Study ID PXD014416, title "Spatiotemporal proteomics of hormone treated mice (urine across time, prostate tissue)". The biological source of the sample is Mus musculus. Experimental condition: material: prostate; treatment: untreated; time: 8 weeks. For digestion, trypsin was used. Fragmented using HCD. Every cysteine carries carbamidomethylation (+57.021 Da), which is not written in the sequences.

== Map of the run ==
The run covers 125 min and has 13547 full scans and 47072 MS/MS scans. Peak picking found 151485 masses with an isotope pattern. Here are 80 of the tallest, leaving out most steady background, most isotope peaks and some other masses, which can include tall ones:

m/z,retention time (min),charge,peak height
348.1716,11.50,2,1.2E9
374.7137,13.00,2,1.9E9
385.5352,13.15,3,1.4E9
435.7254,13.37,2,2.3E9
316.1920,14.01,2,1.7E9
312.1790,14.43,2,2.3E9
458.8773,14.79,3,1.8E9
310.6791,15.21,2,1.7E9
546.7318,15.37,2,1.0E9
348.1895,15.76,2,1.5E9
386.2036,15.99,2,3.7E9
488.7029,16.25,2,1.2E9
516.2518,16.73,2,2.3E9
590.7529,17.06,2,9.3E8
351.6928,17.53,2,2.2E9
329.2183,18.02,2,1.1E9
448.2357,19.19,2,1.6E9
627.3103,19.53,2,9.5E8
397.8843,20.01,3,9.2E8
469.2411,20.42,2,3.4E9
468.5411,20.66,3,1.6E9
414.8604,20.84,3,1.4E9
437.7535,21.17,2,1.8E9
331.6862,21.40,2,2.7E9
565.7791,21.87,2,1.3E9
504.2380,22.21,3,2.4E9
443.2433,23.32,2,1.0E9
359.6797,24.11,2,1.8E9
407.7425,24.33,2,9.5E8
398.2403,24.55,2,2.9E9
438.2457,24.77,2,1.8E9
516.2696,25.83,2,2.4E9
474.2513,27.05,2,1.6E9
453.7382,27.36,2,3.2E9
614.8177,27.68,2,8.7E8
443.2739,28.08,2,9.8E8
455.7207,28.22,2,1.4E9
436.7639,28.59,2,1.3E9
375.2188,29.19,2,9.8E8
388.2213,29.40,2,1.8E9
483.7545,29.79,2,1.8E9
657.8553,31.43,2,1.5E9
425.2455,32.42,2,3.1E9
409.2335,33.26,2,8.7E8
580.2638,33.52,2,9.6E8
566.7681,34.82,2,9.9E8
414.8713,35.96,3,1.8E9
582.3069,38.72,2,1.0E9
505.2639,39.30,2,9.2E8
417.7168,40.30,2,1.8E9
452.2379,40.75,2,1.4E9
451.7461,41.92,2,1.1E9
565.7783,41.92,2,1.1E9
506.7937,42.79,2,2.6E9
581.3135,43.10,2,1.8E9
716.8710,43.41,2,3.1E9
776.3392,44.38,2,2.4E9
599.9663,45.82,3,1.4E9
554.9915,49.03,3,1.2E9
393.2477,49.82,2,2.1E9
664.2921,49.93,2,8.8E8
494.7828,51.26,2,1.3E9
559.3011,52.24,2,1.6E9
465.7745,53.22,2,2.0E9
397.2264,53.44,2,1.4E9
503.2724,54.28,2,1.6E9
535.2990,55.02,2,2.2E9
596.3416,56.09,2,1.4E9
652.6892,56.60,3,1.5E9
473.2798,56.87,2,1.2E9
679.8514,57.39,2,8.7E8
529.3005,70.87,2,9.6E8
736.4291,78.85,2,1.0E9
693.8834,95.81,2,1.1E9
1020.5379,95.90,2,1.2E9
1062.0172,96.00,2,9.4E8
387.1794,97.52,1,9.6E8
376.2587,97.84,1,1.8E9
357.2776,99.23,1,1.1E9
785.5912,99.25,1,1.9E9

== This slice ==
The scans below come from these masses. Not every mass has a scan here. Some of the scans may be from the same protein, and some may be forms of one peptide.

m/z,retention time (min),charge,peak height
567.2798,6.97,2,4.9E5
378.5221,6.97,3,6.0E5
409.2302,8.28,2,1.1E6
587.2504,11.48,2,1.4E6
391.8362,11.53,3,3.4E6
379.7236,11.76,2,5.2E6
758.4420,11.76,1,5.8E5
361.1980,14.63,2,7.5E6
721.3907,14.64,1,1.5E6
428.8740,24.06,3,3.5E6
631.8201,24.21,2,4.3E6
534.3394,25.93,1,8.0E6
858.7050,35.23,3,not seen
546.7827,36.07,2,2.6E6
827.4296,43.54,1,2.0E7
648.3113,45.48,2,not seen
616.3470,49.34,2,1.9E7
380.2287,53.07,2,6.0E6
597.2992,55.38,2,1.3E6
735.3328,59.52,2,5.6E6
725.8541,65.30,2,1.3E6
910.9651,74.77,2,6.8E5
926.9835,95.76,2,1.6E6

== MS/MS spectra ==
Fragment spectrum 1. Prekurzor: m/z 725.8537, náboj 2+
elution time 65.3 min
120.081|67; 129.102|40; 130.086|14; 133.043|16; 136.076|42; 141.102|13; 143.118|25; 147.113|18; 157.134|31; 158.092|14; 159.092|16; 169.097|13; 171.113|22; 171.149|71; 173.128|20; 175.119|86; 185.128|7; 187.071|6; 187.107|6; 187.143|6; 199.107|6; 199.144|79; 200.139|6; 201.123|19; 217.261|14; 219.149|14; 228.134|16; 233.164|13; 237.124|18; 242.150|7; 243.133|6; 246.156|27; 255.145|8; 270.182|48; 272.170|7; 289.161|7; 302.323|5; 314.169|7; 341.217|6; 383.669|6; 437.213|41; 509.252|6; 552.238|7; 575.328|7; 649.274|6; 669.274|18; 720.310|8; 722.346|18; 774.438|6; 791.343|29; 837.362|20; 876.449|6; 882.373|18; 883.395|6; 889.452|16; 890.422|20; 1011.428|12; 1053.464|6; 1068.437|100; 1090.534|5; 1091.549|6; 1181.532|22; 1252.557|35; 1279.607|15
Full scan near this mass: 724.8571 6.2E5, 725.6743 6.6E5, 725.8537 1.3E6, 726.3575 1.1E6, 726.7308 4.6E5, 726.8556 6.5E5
What each peak is: {"175.119": "y1", "437.213": "y3", "552.238": "y4", "722.346": "y6", "882.373": "y7", "1011.428": "y8", "1068.437": "y9", "1181.532": "y10", "1252.557": "y11", "199.144": "b2", "270.182": "b3", "158.092": "y1-NH3", "171.149": "a2", "143.118": "internal VA-CO", "157.134": "internal AI-CO", "171.113": "internal VA", "185.128": "internal AI", "187.071": "internal GE", "242.150": "internal AIG", "341.217": "internal VAIG", "120.081": "imm. F", "133.043": "imm. C(cam)"}
Ranked matches:
1. VVAIGECGLDFDR (prob. 0.99)
Source protein: Deoxyribonuclease TATDN1 (Tatdn1, Q6P8M1)

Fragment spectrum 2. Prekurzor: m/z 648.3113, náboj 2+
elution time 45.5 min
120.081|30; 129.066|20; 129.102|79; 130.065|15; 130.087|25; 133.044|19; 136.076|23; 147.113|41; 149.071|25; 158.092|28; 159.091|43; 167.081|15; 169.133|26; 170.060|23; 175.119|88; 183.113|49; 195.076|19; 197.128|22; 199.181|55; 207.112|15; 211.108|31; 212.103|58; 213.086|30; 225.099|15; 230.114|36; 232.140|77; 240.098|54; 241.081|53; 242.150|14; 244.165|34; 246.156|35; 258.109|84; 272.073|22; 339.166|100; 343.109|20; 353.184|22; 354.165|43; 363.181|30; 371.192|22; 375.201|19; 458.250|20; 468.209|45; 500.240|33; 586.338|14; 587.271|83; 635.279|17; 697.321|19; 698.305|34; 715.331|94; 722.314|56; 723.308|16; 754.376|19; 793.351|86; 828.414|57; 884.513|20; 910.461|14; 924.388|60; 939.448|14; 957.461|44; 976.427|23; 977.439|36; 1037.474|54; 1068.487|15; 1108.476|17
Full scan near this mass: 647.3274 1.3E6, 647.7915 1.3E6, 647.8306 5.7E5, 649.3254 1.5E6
What each peak is: {"175.119": "y1", "232.140": "y2", "363.181": "y3", "500.240": "y4", "587.271": "y5", "715.331": "y6", "828.414": "y7", "957.461": "y8", "211.108": "b2", "339.166": "b3", "468.209": "b4", "158.092": "y1-NH3", "697.321": "y6-H2O", "698.305": "y6-NH3", "939.448": "y8-H2O", "1068.487": "y9-NH3", "183.113": "a2", "353.184": "internal QEI-H2O", "371.192": "internal QEI"}
Ranked matches:
1. [-17.0265]-QVQEIQSHMGR (prob. 0.99)
Source protein: Golgi SNAP receptor complex member 2 (Gosr2, O35166)

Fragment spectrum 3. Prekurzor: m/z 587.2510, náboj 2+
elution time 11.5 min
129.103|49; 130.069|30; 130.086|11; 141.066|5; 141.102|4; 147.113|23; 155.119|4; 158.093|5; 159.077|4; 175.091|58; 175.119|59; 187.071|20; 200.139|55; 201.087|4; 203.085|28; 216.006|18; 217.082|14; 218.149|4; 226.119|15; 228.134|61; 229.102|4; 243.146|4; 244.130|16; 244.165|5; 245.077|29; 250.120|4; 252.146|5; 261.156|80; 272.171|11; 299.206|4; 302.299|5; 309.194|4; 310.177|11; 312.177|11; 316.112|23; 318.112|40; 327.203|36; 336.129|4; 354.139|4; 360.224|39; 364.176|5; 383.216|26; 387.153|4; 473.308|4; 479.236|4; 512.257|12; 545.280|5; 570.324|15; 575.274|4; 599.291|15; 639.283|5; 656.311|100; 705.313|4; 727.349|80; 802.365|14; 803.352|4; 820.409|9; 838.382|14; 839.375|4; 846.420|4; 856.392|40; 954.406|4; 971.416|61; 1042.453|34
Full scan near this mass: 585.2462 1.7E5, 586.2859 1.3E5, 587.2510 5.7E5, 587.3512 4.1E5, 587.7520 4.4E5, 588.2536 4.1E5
What each peak is: {"175.119": "y1", "312.177": "y2", "383.216": "y3", "512.257": "y4", "599.291": "y5", "656.311": "y6", "727.349": "y7", "364.176": "y7 2+", "856.392": "y8", "971.416": "y9", "1042.453": "y10", "203.085": "b2", "318.112": "b3", "158.093": "y1-NH3", "639.283": "y6-NH3", "838.382": "y8-H2O", "175.091": "a2", "159.077": "internal AD-CO", "187.071": "internal AD", "201.087": "internal EA", "217.082": "internal SE", "245.077": "internal DE", "316.112": "internal ADE", "387.153": "internal ADEA"}
Ranked matches:
1. MADEAGSEAHR (prob. 0.99)
Source protein: Fibrinogen alpha chain (Fga, E9PV24)

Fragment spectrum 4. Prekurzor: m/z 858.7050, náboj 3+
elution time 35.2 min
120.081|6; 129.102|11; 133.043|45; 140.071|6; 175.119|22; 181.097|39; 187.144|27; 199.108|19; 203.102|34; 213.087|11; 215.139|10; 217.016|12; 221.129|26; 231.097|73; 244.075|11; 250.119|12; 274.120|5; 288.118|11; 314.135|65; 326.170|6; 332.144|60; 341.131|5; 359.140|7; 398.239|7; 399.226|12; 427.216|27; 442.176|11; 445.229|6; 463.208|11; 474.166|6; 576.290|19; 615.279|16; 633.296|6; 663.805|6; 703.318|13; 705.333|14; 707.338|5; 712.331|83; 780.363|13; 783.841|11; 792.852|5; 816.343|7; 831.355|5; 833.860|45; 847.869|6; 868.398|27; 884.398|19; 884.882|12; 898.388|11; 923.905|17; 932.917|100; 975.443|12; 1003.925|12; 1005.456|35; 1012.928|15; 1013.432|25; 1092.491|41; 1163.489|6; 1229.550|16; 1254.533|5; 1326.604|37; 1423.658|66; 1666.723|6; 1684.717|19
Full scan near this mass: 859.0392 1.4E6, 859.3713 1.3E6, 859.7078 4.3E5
What each peak is: {"175.119": "y1", "633.296": "y5", "780.363": "y6", "975.443": "y16 2+", "1163.489": "y19 2+", "615.279": "y5-H2O", "831.355": "b14-H2O 2+", "221.129": "a2", "120.081": "imm. F", "133.043": "imm. C(cam)"}
Ranked matches:
1. TFCSEPEKVDKDNEDFQESNR (prob. 0.75)
Source protein: Ceruloplasmin (Cp, Q61147), if the peptide is right

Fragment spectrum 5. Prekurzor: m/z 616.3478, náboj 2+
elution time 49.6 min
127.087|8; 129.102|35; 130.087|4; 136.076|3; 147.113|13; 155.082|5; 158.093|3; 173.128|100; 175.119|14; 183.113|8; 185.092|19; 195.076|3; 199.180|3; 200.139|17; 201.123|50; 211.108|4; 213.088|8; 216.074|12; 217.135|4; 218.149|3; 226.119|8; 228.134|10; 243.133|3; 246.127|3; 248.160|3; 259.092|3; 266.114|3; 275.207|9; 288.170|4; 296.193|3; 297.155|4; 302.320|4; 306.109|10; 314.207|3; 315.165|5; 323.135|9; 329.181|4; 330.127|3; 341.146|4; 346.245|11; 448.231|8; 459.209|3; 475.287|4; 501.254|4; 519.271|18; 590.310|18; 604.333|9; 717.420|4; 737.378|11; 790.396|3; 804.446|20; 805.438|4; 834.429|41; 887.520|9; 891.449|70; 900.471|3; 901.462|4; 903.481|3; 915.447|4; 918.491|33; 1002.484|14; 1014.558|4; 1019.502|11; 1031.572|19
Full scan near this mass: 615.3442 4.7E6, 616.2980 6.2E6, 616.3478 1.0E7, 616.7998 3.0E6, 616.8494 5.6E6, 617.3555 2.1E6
What each peak is: {"147.113": "y1", "275.207": "y2", "346.245": "y3", "475.287": "y4", "604.333": "y5", "717.420": "y6", "804.446": "y7", "918.491": "y8", "1031.572": "y9", "201.123": "b2", "314.207": "b3", "129.102": "y1-H2O", "130.087": "y1-NH3", "900.471": "y8-H2O", "901.462": "y8-NH3", "183.113": "b2-H2O", "296.193": "b3-H2O", "173.128": "a2", "200.139": "internal AK", "228.134": "internal LN", "243.133": "internal LE", "259.092": "internal EE", "297.155": "internal LNS-H2O", "315.165": "internal LNS", "329.181": "internal EAK", "330.127": "internal EEA", "459.209": "internal SLEE"}
Ranked matches:
1. SLLNSLEEAKK (prob. 0.99)
Source protein: Clusterin (Clu, Q06890)

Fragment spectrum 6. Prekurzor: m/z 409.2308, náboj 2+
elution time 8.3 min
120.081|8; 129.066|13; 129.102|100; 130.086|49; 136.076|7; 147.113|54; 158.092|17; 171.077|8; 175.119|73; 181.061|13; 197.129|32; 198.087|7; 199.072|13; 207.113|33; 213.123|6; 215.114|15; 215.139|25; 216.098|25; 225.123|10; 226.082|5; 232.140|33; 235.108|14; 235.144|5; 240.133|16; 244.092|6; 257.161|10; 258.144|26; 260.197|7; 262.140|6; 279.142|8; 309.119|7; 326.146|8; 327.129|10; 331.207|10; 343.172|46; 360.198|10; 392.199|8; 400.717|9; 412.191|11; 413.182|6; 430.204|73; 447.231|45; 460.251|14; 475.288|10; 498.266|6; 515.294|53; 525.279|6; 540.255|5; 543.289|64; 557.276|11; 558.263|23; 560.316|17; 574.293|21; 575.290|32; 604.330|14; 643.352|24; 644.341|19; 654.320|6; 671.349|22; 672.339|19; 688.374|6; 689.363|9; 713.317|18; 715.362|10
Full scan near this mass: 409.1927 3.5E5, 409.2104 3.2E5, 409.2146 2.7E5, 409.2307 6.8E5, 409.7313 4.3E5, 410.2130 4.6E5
What each peak is: {"147.113": "y1", "475.288": "y4", "343.172": "b3", "430.204": "b4", "543.289": "b5", "671.349": "b6", "129.102": "y1-H2O", "130.086": "y1-NH3", "257.161": "y2-H2O", "258.144": "y2-NH3", "326.146": "b3-NH3", "412.191": "b4-H2O", "413.182": "b4-NH3", "525.279": "b5-H2O", "654.320": "b6-NH3", "515.294": "a5", "643.352": "a6", "400.717": "parent-NH3 2+"}
Ranked matches:
1. RADSLQK (prob. 0.90)
Source protein: Cytoplasmic aconitate hydratase (Aco1, P28271)

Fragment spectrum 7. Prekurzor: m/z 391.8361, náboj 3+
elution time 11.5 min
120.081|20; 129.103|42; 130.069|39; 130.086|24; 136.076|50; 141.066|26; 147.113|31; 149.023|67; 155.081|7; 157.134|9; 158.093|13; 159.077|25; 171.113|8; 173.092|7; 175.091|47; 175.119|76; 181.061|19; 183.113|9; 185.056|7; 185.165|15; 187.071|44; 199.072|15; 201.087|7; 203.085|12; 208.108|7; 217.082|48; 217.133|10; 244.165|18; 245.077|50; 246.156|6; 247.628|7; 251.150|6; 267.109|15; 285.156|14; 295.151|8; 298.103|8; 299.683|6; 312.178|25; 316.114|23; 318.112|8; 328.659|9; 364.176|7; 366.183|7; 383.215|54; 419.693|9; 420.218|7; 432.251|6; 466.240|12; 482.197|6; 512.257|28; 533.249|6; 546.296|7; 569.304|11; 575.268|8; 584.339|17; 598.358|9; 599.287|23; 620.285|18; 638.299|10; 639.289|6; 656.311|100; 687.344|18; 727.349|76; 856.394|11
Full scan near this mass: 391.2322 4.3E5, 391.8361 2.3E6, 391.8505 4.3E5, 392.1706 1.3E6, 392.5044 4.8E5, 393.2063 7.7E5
Same neutral mass as scan 3, at another charge and at about the same time. The peaks in common include scan 3's y2, y3, y4, y5, y6, y7, y7 2+ and y8.
What each peak is: {"175.119": "y1", "312.178": "y2", "383.215": "y3", "512.257": "y4", "599.287": "y5", "656.311": "y6", "328.659": "y6 2+", "727.349": "y7", "364.176": "y7 2+", "856.394": "y8", "203.085": "b2", "318.112": "b3", "158.093": "y1-NH3", "295.151": "y2-NH3", "247.628": "y4-H2O 2+", "638.299": "y6-H2O", "639.289": "y6-NH3", "419.693": "y8-H2O 2+", "175.091": "a2", "298.103": "internal ADE-H2O", "316.114": "internal ADE"}
Ranked matches:
1. MADEAGSEAHR (prob. 0.99)
Source protein: Fibrinogen alpha chain (Fga, E9PV24)

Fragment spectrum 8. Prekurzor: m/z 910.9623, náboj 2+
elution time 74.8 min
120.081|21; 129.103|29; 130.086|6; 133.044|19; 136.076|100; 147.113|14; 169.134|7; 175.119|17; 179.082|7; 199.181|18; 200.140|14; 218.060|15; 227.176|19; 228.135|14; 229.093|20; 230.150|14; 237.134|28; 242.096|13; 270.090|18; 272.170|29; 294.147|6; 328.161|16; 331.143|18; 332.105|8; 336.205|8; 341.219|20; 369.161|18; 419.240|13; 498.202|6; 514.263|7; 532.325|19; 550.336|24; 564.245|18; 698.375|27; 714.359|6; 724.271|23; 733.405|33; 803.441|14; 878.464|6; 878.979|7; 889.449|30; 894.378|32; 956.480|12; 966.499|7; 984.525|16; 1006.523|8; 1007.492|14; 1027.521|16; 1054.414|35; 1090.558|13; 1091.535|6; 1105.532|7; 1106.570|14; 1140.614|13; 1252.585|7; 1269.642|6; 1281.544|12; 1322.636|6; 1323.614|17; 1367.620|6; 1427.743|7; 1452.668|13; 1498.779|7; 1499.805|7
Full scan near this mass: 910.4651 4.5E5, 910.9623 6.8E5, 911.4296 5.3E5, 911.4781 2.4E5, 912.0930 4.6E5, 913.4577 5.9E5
What each peak is: {"147.113": "y1", "889.449": "y7", "1105.532": "y9", "1252.585": "y10", "1367.620": "y11", "227.176": "b2", "341.219": "b3", "129.103": "y1-H2O", "130.086": "y1-NH3", "199.181": "a2", "120.081": "imm. F"}
Ranked matches:
1. LINIDFTDPDESKWK (prob. 0.85)
Source protein: Prolyl endopeptidase (Prep, Q9QUR6)

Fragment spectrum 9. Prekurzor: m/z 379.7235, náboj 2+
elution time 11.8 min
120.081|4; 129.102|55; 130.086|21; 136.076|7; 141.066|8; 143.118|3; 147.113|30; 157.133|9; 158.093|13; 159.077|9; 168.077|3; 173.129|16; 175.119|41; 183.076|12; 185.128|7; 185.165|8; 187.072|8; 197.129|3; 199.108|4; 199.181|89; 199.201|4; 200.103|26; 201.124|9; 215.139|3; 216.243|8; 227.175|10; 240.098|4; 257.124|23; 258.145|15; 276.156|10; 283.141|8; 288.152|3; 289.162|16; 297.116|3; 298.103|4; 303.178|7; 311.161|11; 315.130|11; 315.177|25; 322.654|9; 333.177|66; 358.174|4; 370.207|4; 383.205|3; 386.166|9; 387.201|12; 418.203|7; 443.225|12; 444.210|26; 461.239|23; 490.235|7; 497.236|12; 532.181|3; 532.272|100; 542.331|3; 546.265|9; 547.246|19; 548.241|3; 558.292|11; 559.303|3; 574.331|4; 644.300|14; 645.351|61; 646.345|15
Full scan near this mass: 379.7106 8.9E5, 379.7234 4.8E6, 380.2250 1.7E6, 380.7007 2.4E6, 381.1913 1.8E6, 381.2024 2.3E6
What each peak is: {"147.113": "y1", "276.156": "y2", "333.177": "y3", "461.239": "y4", "532.272": "y5", "645.351": "y6", "227.175": "b2", "129.102": "y1-H2O", "130.086": "y1-NH3", "258.145": "y2-H2O", "443.225": "y4-H2O", "444.210": "y4-NH3", "199.181": "a2", "157.133": "internal IA-CO", "159.077": "internal GE-CO", "185.128": "internal IA", "187.072": "internal GE", "200.103": "internal AQ", "257.124": "internal AQG", "297.116": "internal QGE-H2O", "315.130": "internal QGE", "370.207": "internal IAQG", "386.166": "internal AQGE"}
Ranked matches:
1. IIAQGEK (prob. 0.99)
Source protein: cAMP-dependent protein kinase type II-alpha regulatory subunit (Prkar2a, P12367)

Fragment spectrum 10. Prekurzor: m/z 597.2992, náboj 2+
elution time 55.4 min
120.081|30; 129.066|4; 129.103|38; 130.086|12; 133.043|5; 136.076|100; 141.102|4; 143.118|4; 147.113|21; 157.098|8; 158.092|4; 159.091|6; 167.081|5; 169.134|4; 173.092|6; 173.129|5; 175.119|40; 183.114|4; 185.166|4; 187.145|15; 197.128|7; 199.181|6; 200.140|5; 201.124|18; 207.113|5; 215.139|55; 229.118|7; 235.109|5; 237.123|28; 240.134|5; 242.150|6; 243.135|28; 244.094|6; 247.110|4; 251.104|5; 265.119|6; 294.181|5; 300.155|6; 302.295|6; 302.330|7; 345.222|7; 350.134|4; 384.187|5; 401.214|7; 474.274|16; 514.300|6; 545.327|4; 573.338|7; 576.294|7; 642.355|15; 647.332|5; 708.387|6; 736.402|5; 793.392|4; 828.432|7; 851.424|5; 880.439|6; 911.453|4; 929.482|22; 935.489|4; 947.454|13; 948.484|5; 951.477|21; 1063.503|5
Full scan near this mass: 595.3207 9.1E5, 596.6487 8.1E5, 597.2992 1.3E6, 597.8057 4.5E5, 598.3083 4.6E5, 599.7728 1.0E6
What each peak is: {"175.119": "y1", "401.214": "y3", "514.300": "y4", "642.355": "y5", "828.432": "y6", "929.482": "y7", "265.119": "b2", "793.392": "b6", "158.092": "y1-NH3", "384.187": "y3-NH3", "247.110": "b2-H2O", "237.123": "a2", "136.076": "imm. Y", "159.091": "imm. W"}
Ranked matches:
1. TYTWQIPER (prob. 0.99)
Source protein: Ceruloplasmin (Cp, Q61147)

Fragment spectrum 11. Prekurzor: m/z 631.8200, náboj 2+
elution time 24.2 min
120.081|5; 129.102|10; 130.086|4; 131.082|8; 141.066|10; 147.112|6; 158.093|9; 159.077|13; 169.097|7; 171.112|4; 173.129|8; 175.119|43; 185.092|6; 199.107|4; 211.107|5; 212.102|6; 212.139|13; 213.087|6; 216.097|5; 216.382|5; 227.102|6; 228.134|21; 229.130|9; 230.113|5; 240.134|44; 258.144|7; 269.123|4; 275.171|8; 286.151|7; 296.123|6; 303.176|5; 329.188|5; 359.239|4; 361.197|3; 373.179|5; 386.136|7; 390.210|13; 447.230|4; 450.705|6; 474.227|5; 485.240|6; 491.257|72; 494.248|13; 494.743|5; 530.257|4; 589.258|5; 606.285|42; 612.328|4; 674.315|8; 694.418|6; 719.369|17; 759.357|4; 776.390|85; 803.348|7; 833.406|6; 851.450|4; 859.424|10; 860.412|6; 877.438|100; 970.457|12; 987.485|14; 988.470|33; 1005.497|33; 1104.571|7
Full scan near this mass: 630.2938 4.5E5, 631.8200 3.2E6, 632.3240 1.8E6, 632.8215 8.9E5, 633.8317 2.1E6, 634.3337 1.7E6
What each peak is: {"175.119": "y1", "303.176": "y2", "390.210": "y3", "491.257": "y4", "606.285": "y5", "719.369": "y6", "776.390": "y7", "877.438": "y8", "1005.497": "y9", "1104.571": "y10", "159.077": "b2", "258.144": "b3", "158.093": "y1-NH3", "286.151": "y2-NH3", "373.179": "y3-NH3", "474.227": "y4-NH3", "589.258": "y5-NH3", "759.357": "y7-NH3", "859.424": "y8-H2O", "860.412": "y8-NH3", "987.485": "y9-H2O", "988.470": "y9-NH3", "494.248": "y9-H2O 2+", "494.743": "y9-NH3 2+", "141.066": "b2-H2O", "240.134": "b3-H2O", "131.082": "a2", "171.112": "internal GL", "212.102": "internal QT-H2O", "216.097": "internal SQ", "228.134": "internal VQ", "230.113": "internal QT"}
Ranked matches:
1. GTVQTGLDTSQR (prob. 0.99)
Source protein: Perilipin-4 (Plin4, O88492)

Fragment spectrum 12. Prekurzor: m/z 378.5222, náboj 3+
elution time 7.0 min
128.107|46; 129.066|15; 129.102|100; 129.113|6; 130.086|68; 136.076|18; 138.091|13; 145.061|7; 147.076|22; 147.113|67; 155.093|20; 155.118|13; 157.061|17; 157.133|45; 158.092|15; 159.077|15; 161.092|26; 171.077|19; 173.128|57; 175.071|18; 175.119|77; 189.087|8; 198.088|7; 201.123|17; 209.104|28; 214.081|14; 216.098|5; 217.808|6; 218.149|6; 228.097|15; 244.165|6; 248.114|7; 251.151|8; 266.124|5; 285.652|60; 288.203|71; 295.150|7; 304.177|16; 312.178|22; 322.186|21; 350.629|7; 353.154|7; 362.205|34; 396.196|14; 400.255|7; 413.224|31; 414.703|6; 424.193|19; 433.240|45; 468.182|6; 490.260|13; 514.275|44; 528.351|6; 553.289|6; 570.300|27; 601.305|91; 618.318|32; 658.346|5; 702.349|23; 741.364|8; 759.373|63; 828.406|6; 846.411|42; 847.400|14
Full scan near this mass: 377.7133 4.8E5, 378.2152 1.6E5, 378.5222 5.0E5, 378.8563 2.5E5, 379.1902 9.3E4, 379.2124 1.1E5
What each peak is: {"175.119": "y1", "312.178": "y2", "413.224": "y3", "514.275": "y4", "601.305": "y5", "702.349": "y6", "759.373": "y7", "846.411": "y8", "201.123": "b2", "158.092": "y1-NH3", "295.150": "y2-NH3", "396.196": "y3-NH3", "741.364": "y7-H2O", "828.406": "y8-H2O", "414.703": "y8-H2O 2+", "173.128": "a2", "129.113": "imm. R"}
Ranked matches:
1. VTSSGTSTTHR (prob. 0.99)
Source protein: Fibrinogen alpha chain (Fga, E9PV24)
Probable co-eluting peptide: ALHASGAK, charge 2, m/z 377.71; its peaks: y1 147.113, y2 218.149, b3 322.186, y4 362.205, y5 433.240, y6 570.300

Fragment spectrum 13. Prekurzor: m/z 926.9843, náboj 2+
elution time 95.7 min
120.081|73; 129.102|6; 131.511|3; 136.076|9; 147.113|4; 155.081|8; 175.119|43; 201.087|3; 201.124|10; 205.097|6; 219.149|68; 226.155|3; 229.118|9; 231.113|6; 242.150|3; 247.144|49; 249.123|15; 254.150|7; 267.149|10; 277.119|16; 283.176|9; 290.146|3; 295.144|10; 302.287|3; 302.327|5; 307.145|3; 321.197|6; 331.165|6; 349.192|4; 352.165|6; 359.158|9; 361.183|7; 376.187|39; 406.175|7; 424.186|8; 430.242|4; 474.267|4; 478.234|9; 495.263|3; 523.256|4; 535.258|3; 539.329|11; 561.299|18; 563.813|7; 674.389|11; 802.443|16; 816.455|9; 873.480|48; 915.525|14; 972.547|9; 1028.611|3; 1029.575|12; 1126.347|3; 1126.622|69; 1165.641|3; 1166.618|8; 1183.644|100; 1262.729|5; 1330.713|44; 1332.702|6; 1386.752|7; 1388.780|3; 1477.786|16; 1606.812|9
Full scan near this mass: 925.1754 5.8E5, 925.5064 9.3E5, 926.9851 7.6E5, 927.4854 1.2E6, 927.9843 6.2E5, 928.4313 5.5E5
What each peak is: {"175.119": "y1", "290.146": "y2", "361.183": "y3", "474.267": "y4", "561.299": "y5", "674.389": "y6", "802.443": "y7", "873.480": "y8", "972.547": "y9", "1029.575": "y10", "1126.622": "y11", "563.813": "y11 2+", "1183.644": "y12", "1330.713": "y13", "1477.786": "y14", "1606.812": "y15", "247.144": "b2", "376.187": "b3", "523.256": "b4", "1165.641": "y12-H2O", "1166.618": "y12-NH3", "219.149": "a2", "495.263": "a4", "155.081": "internal GP", "201.124": "internal LS", "205.097": "internal FG", "229.118": "internal VE", "242.150": "internal QL", "249.123": "internal EF-CO", "254.150": "internal PGV", "267.149": "internal FF-CO", "277.119": "internal EF", "295.144": "internal FF", "352.165": "internal FFG", "406.175": "internal EFF-H2O", "424.186": "internal EFF", "120.081": "imm. F"}
Ranked matches:
1. FVEFFGPGVAQLSIADR (prob. 0.99)
Source protein: Cytoplasmic aconitate hydratase (Aco1, P28271)

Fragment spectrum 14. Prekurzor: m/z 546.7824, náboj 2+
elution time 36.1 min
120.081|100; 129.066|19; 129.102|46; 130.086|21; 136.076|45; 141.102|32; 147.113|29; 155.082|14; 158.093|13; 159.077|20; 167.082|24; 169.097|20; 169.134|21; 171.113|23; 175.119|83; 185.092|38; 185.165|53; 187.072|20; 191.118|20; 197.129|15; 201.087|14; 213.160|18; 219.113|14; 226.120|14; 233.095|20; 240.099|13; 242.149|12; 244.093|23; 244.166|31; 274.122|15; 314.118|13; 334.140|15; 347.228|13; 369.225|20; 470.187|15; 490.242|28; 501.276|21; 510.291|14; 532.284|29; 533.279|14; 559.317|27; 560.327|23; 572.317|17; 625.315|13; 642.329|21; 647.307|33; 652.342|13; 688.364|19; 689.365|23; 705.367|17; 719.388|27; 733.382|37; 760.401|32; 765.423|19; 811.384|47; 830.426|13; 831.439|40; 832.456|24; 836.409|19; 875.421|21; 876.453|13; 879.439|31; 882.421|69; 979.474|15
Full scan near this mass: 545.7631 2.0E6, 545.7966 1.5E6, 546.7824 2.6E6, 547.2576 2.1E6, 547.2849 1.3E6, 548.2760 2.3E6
What each peak is: {"147.113": "y1", "347.228": "y3", "510.291": "y4", "625.315": "y5", "811.384": "y7", "882.421": "y8", "979.474": "y9", "490.242": "y9 2+", "129.102": "y1-H2O", "130.086": "y1-NH3", "136.076": "imm. Y"}
Ranked matches:
1. IPAGEDYSLK (prob. 0.99)
Source protein: Protein SGT1 homolog (Sugt1, Q9CX34)
Probable co-eluting peptide: DAGMFAPTQR, charge 2, m/z 547.26; its peaks: y1 175.119, b2 187.072, b3 244.093, y4 501.276, y5 572.317, y6 719.388

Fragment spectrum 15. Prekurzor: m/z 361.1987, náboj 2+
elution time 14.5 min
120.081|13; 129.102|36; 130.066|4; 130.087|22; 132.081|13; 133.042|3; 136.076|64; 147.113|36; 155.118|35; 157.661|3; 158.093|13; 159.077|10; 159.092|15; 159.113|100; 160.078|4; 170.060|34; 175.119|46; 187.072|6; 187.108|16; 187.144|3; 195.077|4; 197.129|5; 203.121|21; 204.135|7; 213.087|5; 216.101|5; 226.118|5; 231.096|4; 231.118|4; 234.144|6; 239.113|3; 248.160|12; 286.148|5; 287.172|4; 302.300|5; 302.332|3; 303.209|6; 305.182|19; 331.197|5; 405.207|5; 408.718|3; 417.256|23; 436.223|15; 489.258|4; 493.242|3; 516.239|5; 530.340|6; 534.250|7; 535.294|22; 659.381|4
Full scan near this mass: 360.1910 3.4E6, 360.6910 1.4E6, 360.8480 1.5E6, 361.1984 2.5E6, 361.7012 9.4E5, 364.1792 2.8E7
What each peak is: {"147.113": "y1", "248.160": "y2", "305.182": "y3", "436.223": "y4", "535.294": "y5", "187.108": "b2", "129.102": "y1-H2O", "130.087": "y1-NH3", "287.172": "y3-H2O", "159.113": "a2"}
Ranked matches:
1. SVVMGTK (prob. 0.98)
Source protein: Perilipin-4 (Plin4, O88492)

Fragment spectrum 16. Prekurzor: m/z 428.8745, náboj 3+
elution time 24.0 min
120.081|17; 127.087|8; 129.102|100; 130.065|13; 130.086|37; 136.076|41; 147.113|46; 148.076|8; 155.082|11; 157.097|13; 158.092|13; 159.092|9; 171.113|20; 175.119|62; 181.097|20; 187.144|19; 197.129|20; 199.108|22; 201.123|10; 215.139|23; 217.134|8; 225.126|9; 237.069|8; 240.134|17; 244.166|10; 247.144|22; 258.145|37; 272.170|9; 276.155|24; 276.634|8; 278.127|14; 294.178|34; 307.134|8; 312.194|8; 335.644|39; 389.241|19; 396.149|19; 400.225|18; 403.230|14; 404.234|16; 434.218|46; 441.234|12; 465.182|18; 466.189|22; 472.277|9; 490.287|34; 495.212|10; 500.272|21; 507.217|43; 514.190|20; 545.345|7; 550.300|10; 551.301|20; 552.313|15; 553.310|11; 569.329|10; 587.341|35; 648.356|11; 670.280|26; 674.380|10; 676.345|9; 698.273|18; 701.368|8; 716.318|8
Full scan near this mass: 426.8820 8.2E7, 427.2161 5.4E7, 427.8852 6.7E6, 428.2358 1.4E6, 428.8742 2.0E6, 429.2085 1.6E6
What each peak is: none made
Ranked matches: no confident match

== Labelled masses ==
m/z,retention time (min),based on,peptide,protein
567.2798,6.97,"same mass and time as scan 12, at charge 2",VTSSGTSTTHR,Fga
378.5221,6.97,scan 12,VTSSGTSTTHR,Fga
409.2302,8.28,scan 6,RADSLQK,Aco1
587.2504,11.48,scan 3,MADEAGSEAHR,Fga
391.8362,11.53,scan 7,MADEAGSEAHR,Fga
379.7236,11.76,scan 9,IIAQGEK,Prkar2a
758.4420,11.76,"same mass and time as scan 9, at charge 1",IIAQGEK,Prkar2a
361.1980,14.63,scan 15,SVVMGTK,Plin4
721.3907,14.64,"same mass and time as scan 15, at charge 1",SVVMGTK,Plin4
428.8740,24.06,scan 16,unassigned,-
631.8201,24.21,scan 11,GTVQTGLDTSQR,Plin4
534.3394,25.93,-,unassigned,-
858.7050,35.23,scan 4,TFCSEPEKVDKDNEDFQESNR (uncertain),"Cp, if the peptide is right"
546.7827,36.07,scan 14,IPAGEDYSLK,Sugt1
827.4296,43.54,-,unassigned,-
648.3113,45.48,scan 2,[-17.0265]-QVQEIQSHMGR,Gosr2
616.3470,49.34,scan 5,SLLNSLEEAKK,Clu
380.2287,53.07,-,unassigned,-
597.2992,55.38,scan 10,TYTWQIPER,Cp
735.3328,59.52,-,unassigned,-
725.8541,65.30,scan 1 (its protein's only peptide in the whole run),VVAIGECGLDFDR,Tatdn1 (rests on one peptide)
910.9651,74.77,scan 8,LINIDFTDPDESKWK,Prep
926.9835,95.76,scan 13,FVEFFGPGVAQLSIADR,Aco1

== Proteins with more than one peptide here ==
- Scans 3, 7 and 12: 2 peptides of Fibrinogen alpha chain (Fga, E9PV24). These scans cover residues 396-406 and 525-535 of its 789 residues.
- Scans 6 and 13: 2 peptides of Cytoplasmic aconitate hydratase (Aco1, P28271). These scans cover residues 135-141 and 277-293 of its 889 residues.
- Scans 11 and 15: 2 peptides of Perilipin-4 (Plin4, O88492). These scans cover residues 191-197 and 774-785 of its 1403 residues.